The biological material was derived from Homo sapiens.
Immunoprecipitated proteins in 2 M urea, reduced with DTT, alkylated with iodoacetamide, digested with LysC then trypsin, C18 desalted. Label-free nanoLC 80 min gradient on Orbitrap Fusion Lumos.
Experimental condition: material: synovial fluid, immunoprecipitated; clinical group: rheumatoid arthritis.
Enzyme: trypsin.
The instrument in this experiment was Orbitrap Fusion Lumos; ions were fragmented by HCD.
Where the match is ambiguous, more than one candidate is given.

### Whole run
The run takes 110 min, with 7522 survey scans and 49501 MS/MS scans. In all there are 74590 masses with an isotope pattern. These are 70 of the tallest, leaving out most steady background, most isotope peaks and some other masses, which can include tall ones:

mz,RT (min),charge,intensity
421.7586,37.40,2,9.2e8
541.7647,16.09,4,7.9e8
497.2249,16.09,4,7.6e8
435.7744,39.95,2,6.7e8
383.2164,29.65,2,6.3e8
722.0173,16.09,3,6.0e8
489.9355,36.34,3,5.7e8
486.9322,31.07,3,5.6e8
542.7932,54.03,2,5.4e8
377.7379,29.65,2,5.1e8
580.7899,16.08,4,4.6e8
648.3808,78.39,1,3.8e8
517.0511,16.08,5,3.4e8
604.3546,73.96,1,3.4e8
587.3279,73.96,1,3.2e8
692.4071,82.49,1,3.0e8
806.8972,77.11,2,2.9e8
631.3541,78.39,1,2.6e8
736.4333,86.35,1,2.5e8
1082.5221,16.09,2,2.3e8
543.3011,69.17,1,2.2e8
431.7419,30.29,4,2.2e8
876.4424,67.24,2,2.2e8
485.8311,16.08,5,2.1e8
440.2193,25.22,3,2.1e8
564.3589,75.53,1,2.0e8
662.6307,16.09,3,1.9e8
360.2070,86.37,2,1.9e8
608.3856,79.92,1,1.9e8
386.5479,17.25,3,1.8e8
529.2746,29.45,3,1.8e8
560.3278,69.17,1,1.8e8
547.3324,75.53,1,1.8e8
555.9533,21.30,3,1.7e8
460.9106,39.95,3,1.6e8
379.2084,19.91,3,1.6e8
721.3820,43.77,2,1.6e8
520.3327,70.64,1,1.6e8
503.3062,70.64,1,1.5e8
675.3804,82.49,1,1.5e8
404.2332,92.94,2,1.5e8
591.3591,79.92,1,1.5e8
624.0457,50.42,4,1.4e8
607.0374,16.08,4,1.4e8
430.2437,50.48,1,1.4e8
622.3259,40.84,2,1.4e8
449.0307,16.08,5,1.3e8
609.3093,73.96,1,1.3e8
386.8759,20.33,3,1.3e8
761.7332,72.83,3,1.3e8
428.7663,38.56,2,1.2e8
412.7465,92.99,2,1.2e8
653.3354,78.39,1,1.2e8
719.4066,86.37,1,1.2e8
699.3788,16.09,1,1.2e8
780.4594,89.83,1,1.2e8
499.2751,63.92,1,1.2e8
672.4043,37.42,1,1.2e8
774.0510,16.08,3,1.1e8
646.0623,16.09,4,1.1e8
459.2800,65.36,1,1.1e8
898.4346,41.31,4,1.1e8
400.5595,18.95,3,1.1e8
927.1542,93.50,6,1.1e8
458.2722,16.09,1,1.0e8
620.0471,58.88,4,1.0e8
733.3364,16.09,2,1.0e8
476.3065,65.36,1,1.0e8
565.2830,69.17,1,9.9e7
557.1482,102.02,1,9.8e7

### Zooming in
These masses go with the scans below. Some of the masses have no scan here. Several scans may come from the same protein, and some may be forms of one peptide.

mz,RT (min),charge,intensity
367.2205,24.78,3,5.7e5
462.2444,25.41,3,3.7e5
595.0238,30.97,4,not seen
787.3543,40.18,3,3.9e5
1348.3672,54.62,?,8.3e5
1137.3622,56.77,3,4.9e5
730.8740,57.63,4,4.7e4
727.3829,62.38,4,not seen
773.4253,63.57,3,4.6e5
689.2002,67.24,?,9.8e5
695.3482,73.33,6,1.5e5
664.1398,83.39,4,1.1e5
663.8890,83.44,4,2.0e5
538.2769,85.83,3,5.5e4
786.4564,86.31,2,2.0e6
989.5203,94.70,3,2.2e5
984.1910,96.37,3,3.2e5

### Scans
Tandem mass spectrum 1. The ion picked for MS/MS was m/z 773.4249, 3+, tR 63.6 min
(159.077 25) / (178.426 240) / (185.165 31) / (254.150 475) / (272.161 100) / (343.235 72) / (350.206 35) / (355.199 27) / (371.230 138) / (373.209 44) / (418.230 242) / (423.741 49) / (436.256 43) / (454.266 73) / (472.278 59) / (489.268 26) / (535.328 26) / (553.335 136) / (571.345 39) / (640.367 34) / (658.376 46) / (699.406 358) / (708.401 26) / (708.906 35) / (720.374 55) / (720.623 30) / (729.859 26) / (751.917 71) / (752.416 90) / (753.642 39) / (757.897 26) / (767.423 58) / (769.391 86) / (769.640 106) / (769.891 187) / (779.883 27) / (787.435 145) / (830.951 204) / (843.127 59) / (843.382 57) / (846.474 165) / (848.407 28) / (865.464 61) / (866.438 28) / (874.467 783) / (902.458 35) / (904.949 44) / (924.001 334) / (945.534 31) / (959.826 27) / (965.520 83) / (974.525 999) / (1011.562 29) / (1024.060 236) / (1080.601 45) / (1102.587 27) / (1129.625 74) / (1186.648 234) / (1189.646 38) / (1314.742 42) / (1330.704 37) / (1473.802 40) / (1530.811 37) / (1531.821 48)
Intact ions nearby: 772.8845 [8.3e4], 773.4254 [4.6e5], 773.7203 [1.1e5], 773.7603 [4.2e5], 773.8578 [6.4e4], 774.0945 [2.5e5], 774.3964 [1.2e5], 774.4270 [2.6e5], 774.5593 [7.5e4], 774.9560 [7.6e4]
ID: GTLVTVSSASTKGPSVFPLAPSSK (very high)
Explained peaks: y20^2+ (974.525), y18^2+ (874.467), b3-H2O (254.150), y7 (699.406), y19^2+ (924.001), y4 (418.230), y21^2+ (1024.060), y12 (1186.648), y17^2+ (830.951), y8 (846.474), y16^2+ (787.435), b4 (371.230), b6-H2O (553.335), b3 (272.161), y15^2+ isotope (752.416), y20-H2O^2+ (965.520), y11 (1129.625), b5-H2O (454.266), a4 (343.235), y15^2+ (751.917), y18-H2O^2+ (865.464), b5 (472.278), prec-H2O^3+ (767.423), y8^2+ (423.741), b7 (658.376), y22^2+ (1080.601), y13 (1314.742), b6 (571.345), b13 (1189.646), y7^2+ (350.206), y14^2+ isotope (708.906), b7-H2O (640.367), y9 (945.534), y5 (489.268), y14^2+ (708.401), b2 (159.077)

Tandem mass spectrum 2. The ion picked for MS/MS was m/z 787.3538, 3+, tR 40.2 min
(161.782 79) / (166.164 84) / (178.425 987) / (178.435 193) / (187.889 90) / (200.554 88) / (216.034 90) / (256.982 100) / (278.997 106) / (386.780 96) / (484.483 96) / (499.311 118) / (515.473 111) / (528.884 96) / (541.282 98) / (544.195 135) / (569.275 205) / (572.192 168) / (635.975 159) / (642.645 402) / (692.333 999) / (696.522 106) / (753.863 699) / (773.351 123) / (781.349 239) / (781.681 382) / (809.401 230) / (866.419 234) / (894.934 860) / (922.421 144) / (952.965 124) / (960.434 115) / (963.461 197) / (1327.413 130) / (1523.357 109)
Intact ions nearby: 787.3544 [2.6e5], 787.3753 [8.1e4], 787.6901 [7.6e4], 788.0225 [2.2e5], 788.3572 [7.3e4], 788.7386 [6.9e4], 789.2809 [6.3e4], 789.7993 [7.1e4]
ID: (-17.03)-QC(+57.02)YHGNGQSYRGTFSTTVTGR (low)
Explained peaks: y17^2+ (894.934), y18^3+ (642.645), prec-NH3^3+ (781.681), prec-H2O^3+ (781.349), y16^2+ (866.419), y15^2+ (809.401), y18^2+ (963.461), b4 (572.192), a4 (544.195)

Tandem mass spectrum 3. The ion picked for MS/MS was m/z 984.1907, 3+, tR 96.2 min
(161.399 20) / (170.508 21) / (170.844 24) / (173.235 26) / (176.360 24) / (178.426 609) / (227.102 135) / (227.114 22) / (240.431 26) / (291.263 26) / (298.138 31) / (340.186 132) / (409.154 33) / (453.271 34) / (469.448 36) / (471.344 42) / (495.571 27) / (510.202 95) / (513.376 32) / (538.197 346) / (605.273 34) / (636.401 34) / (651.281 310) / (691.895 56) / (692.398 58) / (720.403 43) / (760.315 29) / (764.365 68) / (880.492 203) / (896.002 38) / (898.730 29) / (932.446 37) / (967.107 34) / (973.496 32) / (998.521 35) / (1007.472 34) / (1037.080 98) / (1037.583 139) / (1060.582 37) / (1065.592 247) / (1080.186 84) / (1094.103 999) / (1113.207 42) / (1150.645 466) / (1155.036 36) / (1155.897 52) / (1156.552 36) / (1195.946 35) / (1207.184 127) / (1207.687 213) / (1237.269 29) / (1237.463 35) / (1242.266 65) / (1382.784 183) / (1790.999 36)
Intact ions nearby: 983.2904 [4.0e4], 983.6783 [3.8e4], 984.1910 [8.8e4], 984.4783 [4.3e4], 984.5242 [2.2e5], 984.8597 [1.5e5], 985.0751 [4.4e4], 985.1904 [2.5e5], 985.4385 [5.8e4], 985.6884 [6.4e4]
ID: C(+39.99)PAPELLGGPSVFLFPPKPKDTLMISR (very low)
Explained peaks: y20^2+ (1094.103), y21^2+ (1150.645), b5 (538.197), b6 (651.281), y19^2+ (1065.592), y22^2+ isotope (1207.687), y24^3+ (880.492), y12 (1382.784), y18^2+ isotope (1037.583), PE internal (227.102), PEL internal (340.186), y22^2+ (1207.184), y18^2+ (1037.080), a5 (510.202), b7 (764.365), y12^2+ isotope (692.398), y12^2+ (691.895), y6 (720.403), y9 (1060.582), PELL internal (453.271), b4 (409.154), APE internal (298.138)

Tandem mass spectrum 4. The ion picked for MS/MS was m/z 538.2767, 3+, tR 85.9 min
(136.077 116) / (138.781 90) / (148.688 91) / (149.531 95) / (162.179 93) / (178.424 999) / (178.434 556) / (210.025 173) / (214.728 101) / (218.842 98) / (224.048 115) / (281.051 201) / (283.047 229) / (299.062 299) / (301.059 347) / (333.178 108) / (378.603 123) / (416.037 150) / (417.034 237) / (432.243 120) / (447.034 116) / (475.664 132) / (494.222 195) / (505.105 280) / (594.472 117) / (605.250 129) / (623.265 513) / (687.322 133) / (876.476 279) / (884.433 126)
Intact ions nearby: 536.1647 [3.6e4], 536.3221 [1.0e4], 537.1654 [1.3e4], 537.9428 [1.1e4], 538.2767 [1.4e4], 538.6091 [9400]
ID: VSRFVTWIEGMMR as its M+1 isotope (high)
Explained peaks: y5 (623.265), b7 (876.476), y4 (494.222), y5-H2O (605.250)

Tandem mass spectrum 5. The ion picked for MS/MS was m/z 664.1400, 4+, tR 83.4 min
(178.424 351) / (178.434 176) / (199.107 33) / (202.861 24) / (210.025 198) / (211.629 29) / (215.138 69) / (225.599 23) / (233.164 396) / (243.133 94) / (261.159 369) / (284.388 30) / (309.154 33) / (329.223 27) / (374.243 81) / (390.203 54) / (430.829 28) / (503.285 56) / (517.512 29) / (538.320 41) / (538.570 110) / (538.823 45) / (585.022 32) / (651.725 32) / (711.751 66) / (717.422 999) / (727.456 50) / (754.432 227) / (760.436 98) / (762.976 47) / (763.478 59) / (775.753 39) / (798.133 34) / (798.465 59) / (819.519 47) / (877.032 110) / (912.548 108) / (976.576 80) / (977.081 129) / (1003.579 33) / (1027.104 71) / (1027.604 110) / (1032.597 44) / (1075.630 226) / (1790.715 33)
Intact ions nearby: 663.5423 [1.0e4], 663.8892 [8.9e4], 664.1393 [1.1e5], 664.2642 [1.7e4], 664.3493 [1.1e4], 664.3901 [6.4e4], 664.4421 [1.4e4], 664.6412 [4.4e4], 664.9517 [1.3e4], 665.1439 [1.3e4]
ID: LFLEPTQADIALLKLSRPAVITDK as its M+1 isotope (high)
Explained peaks: y20^3+ (717.422), a2 (233.164), b2 (261.159), y20^2+ (1075.630), y18^2+ isotope (977.081), y19^2+ isotope (1027.604), y16^2+ (877.032), y17^2+ (912.548), y21^3+ (760.436), LE internal (243.133), b3 (374.243), y18^2+ (976.576), y19^2+ (1027.104), IT internal (215.138), y22^3+ isotope (798.465), y14^2+ isotope (763.478), b4 (503.285), FLE internal (390.203), y13^2+ (727.456), y14^2+ (762.976), y15^2+ (819.519), y22^3+ (798.133), PT internal (199.107), y16^3+ (585.022)

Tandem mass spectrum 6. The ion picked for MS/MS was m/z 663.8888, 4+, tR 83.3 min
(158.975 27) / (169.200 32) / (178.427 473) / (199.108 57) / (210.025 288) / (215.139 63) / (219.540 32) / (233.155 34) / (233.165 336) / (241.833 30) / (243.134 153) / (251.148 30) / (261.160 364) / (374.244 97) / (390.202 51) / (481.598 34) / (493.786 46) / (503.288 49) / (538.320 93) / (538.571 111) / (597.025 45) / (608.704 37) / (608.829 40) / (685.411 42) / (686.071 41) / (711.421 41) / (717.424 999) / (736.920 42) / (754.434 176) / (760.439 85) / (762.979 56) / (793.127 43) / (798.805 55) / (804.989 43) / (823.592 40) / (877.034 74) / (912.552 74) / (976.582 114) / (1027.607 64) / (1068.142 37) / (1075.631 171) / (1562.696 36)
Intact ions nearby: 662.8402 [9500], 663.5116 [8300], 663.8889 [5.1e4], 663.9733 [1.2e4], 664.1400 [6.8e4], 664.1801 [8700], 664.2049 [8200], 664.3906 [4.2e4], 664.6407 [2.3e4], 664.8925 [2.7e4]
ID: LFLEPTQADIALLKLSRPAVITDK (high)
Explained peaks: y20^3+ (717.424), b2 (261.160), a2 (233.165), y20^2+ (1075.631), LE internal (243.134), y18^2+ (976.582), b3 (374.244), y21^3+ (760.439), y16^2+ (877.034), y17^2+ (912.552), IT internal (215.139), PT internal (199.108), y14^2+ (762.979), FLE internal (390.202), b4 (503.288), y9^2+ (493.786), y17^3+ (608.704)

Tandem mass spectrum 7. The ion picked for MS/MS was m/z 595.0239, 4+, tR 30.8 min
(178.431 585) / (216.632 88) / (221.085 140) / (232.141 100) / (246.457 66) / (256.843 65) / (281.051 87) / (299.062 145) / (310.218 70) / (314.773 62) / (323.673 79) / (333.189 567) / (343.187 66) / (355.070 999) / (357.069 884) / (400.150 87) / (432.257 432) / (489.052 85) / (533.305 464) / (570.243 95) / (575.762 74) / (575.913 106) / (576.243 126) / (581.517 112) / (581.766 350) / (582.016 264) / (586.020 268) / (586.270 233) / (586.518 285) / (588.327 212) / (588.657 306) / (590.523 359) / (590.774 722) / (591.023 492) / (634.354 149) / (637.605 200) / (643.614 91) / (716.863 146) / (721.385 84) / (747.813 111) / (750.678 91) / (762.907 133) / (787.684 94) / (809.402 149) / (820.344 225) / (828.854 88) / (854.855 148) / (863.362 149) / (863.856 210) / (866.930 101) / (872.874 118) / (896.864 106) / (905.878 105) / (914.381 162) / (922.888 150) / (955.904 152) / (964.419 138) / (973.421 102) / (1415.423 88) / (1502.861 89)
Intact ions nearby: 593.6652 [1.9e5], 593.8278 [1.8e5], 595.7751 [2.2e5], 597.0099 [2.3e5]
ID: QC(+57.02)YHGNGQSYRGTFSTTVTGR (high)
Explained peaks: prec-NH3^4+ (590.774), y3 (333.189), prec-NH3^4+ isotope (591.023), y5 (533.305), y4 (432.257), prec-H2O^4+ (590.523), b14-NH3^2+ (820.344), b15-NH3^2+ (863.856), b16-NH3^2+ (914.381), b16^2+ (922.888), y6 (634.354), y15^2+ (809.402), b15-H2O^2+ (863.362), y13^2+ (716.863), b17-H2O^2+ (964.419), b17^2+ (973.421), y2 (232.141), b14^2+ (828.854), y4^2+ (216.632), b7-H2O^2+ (400.150), y7 (721.385)

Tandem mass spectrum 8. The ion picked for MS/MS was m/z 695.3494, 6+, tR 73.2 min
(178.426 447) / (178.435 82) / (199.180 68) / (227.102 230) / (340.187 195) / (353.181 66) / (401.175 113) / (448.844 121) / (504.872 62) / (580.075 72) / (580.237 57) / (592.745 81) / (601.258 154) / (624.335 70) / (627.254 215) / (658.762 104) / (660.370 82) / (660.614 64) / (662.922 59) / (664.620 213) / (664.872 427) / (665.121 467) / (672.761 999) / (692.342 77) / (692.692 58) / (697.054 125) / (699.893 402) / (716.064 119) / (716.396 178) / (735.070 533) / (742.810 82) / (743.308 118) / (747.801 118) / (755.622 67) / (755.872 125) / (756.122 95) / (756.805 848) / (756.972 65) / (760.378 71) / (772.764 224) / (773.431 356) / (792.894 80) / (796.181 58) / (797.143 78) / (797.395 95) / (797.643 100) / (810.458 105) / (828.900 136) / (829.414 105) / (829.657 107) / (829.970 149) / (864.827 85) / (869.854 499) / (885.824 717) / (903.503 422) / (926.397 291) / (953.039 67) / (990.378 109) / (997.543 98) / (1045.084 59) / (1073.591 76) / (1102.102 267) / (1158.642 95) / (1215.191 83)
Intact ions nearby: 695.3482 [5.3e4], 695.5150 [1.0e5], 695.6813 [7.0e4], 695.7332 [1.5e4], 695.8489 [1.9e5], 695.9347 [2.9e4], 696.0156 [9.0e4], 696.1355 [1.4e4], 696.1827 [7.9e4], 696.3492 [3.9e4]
ID: SC(+57.02)DKTHTC(+57.02)PPC(+57.02)PAPELLGGPSVFLFPPKPKDTLM(+15.99)ISR (high)
Explained peaks: b11^2+ (672.761), b13^2+ (756.805), y24^3+ (885.824), y20^3+ (735.070), b15^2+ (869.854), y15^2+ (903.503), y12^2+ (699.893), y13^2+ (773.431), b16^2+ (926.397), y20^2+ (1102.102), PE internal (227.102), y21^3+ (772.764), PEL internal (340.187), y19^3+ isotope (716.396), y14^2+ (829.970), y18^3+ (697.054), b11^3+ (448.844), y19^3+ (716.064), b13-H2O^2+ (747.801), b8 (990.378), y22^3+ (810.458), y21^2+ (1158.642), y22^2+ (1215.191), b10^2+ (592.745), prec-H2O^6+ (692.342), y19^2+ (1073.591), y16^2+ (953.039), b13^3+ (504.872), y18^2+ (1045.084), b15^3+ (580.237)

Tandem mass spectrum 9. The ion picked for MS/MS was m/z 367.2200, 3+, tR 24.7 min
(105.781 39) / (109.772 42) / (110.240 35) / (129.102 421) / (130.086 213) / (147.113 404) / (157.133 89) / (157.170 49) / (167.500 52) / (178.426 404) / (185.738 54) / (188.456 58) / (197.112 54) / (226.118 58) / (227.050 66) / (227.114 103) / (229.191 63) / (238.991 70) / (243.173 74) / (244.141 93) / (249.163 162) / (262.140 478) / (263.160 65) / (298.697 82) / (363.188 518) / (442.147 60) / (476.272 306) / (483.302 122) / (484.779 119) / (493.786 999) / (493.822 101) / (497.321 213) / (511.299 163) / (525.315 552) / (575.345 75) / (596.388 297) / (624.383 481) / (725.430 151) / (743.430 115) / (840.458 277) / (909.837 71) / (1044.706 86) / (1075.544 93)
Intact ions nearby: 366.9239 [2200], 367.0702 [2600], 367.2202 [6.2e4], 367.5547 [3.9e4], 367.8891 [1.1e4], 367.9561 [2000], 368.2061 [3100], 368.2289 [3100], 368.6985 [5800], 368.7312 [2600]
ID: LSRPAVITDK (very high)
Explained peaks: y9^2+ (493.786), b5 (525.315), y3 (363.188), b6 (624.383), y2 (262.140), y1-H2O (129.102), y1 (147.113), y4 (476.272), a6 (596.388), a5 (497.321), y1-NH3 (130.086), y9-H2O^2+ (484.779), y7 (743.430), SR internal (244.141), y5 (575.345), b5^2+ (263.160)

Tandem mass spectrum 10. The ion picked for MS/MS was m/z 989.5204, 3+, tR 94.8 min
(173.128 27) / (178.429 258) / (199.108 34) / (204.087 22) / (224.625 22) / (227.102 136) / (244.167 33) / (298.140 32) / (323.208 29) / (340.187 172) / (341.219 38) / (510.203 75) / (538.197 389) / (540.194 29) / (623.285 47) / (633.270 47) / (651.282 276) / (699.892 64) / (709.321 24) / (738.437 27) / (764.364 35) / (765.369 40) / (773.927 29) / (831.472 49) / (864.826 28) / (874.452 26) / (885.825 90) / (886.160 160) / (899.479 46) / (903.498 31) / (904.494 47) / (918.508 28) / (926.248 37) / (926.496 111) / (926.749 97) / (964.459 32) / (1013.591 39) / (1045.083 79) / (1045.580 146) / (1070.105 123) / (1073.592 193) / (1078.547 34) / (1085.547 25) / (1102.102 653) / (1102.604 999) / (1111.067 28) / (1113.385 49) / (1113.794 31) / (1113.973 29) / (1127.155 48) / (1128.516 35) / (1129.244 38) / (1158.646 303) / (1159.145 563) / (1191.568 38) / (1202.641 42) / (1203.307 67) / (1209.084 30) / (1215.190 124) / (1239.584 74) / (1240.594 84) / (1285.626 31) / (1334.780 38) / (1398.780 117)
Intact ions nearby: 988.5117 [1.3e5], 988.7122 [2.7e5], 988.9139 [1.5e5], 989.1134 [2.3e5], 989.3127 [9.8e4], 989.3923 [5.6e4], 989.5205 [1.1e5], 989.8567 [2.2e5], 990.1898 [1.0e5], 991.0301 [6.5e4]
ID: C(+39.99)PAPELLGGPSVFLFPPKPKDTLM(+15.99)ISR (very low)
Explained peaks: y20^2+ isotope (1102.604), y20^2+ (1102.102), y21^2+ isotope (1159.145), b5 (538.197), y21^2+ (1158.646), b6 (651.282), y19^2+ (1073.592), PEL internal (340.187), y24^3+ isotope (886.160), y18^2+ isotope (1045.580), y22^2+ (1215.190), y20-CH4SO^2+ (1070.105), y12 (1398.780), y24^3+ (885.825), y18^2+ (1045.083), a5 (510.203), y12^2+ (699.892), a6 (623.285), b6-H2O (633.270), LLGG internal (341.219), y12-CH4SO (1334.780), b7 (764.364), APE internal (298.140), y15^2+ (903.498), PPK internal (323.208)

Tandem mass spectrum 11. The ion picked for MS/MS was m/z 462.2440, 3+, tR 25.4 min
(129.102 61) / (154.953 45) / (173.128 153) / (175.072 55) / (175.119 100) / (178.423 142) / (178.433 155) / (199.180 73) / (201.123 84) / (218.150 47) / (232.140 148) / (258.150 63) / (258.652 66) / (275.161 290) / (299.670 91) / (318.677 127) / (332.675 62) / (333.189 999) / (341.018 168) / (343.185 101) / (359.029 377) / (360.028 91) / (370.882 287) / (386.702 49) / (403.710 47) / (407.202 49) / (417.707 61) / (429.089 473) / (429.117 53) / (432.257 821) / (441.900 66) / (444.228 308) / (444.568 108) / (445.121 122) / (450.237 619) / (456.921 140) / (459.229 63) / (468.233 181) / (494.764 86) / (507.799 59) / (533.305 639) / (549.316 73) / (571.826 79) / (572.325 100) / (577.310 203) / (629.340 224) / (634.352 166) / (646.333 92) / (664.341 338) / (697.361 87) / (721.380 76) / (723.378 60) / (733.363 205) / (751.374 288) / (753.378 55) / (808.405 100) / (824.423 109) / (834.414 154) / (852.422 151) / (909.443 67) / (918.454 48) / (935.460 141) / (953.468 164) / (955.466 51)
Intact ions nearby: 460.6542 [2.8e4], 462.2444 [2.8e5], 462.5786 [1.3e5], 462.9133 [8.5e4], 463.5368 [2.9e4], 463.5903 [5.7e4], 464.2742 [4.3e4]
ID: SYRGISSTTVTGR (very high)
Explained peaks: y3 (333.189), y4 (432.257), y5 (533.305), b6 (664.341), b7 (751.374), b7-H2O (733.363), b5 (577.310), b9-H2O^2+ (468.233), y6 (634.352), b9 (953.468), b8-H2O (834.414), IS-CO internal (173.128), b8 (852.422), y2 (232.140), b9-H2O (935.460), a8 (824.423), y1 (175.119), b6-H2O (646.333), IS internal (201.123), y7 (721.380), a5 (549.316), y5-H2O^2+ (258.150), b6^2+ (332.675), b8-H2O^2+ (417.707), a7 (723.378), SS internal (175.072), b3 (407.202)

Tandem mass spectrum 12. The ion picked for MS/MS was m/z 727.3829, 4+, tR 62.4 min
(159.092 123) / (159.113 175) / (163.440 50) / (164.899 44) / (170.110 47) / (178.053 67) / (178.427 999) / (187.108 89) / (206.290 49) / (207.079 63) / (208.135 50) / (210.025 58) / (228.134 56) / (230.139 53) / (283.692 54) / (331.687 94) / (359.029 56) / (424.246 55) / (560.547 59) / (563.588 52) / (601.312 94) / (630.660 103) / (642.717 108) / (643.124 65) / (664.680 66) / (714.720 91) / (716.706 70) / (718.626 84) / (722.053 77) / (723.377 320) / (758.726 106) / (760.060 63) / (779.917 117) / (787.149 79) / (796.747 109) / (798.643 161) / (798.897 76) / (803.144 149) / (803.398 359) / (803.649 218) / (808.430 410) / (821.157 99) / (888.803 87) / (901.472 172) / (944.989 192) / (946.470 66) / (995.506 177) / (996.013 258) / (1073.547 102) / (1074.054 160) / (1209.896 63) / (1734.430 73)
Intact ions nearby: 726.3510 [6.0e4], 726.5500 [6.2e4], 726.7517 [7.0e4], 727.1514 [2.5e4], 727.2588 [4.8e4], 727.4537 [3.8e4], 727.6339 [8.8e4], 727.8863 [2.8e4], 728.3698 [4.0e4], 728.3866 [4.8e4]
ID: DKYILQGVTSWGLGC(+57.02)ARPNKPGVYAR (high)
Explained peaks: y15^2+ (808.430), y13^2+ (723.377), y18^2+ isotope (996.013), y17^2+ (944.989), y18^2+ (995.506), y16^2+ (901.472), y20^2+ isotope (1074.054), imm(W) (159.092), y14^2+ (779.917), y21^3+ (758.726), y20^2+ (1073.547), y6^2+ (331.687), y16^3+ (601.312), GLG internal (228.134)

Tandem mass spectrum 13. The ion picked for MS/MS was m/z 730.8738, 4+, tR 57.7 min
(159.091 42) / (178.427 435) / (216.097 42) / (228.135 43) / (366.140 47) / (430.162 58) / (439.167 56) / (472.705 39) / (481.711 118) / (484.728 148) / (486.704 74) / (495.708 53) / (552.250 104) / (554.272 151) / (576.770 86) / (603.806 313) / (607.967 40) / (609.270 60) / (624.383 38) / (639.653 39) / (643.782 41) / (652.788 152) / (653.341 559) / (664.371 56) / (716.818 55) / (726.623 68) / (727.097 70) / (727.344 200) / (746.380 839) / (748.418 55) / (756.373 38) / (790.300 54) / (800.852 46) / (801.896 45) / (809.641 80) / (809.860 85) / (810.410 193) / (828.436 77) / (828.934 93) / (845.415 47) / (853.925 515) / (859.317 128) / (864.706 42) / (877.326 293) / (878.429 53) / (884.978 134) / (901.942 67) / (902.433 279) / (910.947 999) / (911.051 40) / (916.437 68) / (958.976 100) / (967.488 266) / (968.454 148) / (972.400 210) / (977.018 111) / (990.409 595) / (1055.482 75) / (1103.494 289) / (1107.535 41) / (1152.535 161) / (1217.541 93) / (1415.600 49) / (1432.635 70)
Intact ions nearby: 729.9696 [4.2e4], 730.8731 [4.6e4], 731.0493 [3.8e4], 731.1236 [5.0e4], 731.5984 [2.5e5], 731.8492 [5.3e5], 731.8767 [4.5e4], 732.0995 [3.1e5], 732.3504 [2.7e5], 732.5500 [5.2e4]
ID: LSRPAVITDKVM(+15.99)PAC(+57.02)LPSPDYM(+15.99)VTAR (high)
Explained peaks: y10 (1152.535), y8^2+ (484.728), y8 (968.454), b16^2+ (884.978), b18^2+ (977.018), b15^2+ isotope (828.934), y10^2+ (576.770), b15^2+ (828.436), y9 (1055.482), prec-NH3^4+ (726.623), b12^2+ (664.371), b14^2+ (748.418), y6 (756.373), b6 (624.383)

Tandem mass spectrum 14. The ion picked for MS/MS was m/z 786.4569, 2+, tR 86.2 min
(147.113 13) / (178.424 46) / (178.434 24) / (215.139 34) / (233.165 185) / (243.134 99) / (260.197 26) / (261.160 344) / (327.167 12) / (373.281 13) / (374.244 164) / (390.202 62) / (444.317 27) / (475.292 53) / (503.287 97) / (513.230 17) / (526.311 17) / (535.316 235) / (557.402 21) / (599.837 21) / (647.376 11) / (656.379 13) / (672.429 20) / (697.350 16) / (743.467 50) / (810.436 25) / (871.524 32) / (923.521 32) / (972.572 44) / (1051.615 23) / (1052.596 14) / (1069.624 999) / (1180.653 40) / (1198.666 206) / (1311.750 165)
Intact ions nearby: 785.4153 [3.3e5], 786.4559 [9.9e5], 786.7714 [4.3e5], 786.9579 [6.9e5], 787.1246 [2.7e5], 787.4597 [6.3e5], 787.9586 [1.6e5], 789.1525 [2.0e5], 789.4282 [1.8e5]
Against scan 6, this peptide measures about 1080.63 Da lighter. Shared peaks include that scan's b2, b3 and b4. Moved by the same mass, divided by the ion's charge: scan 6's y20^2+ to 535.316 (y10^2+ here).
ID: LFLEPTQADIALLK (very high)
Explained peaks: y10 (1069.624), b2 (261.160), y10^2+ (535.316), y11 (1198.666), a2 (233.165), y12 (1311.750), b3 (374.244), LE internal (243.134), b4 (503.287), FLE internal (390.202), a4 (475.292), y7 (743.467), y9 (972.572), y11-H2O (1180.653), LE-CO internal (215.139), y8 (871.524), y4 (444.317), y2 (260.197), y10-H2O (1051.615), y5 (557.402), y11^2+ (599.837), y6 (672.429), y10-H2O^2+ (526.311), PTQAD internal (513.230), y10-NH3 (1052.596), y3 (373.281), y1 (147.113), y12^2+ (656.379), PTQ internal (327.167), y12-H2O^2+ (647.376)

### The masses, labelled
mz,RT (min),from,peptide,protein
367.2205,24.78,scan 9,LSRPAVITDK,LPA
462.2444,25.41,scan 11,SYRGISSTTVTGR,LPA
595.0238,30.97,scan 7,QC(+57.02)YHGNGQSYRGTFSTTVTGR,LPA
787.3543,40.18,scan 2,(-17.03)-QC(+57.02)YHGNGQSYRGTFSTTVTGR (uncertain),"LPA, if the peptide is right"
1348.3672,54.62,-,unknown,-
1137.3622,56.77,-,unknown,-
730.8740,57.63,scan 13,LSRPAVITDKVM(+15.99)PAC(+57.02)LPSPDYM(+15.99)VTAR,LPA
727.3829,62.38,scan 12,DKYILQGVTSWGLGC(+57.02)ARPNKPGVYAR,LPA
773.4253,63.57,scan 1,GTLVTVSSASTKGPSVFPLAPSSK,Immunoglobulin gamma-1 heavy chain (P0DOX5)
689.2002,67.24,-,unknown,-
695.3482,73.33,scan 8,SC(+57.02)DKTHTC(+57.02)PPC(+57.02)PAPELLGGPSVFLFPPKPKDTLM(+15.99)ISR,Immunoglobulin gamma-1 heavy chain (P0DOX5) (or a close relative)
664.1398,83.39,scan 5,LFLEPTQADIALLKLSRPAVITDK as its M+1 isotope,LPA
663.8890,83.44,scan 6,LFLEPTQADIALLKLSRPAVITDK,LPA
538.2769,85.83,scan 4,VSRFVTWIEGMMR as its M+1 isotope,LPA
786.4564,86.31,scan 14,LFLEPTQADIALLK,LPA
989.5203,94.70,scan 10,C(+39.99)PAPELLGGPSVFLFPPKPKDTLM(+15.99)ISR (only a guess),"Immunoglobulin gamma-1 heavy chain (P0DOX5) (or a close relative), if the peptide is right"
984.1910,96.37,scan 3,C(+39.99)PAPELLGGPSVFLFPPKPKDTLMISR (only a guess),"Immunoglobulin gamma-1 heavy chain (P0DOX5) (or a close relative), if the peptide is right"

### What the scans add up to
- Scans 1 and 8: 2 peptides of Immunoglobulin gamma-1 heavy chain (P0DOX5). These scans cover residues 112-135 and 221-257 of its 449 residues. 1 of the peptides could also come from a close relative. Scans 3 and 10 may belong here too.
- Scans 4, 5, 6, 7, 9, 11, 12, 13 and 14: 8 peptides of Apolipoprotein(a) (LPA, P08519). These scans cover residues 1509-1521, 1615-1635, 1896-1935 and 2000-2038 of its 2040 residues. Scan 2 may belong here too.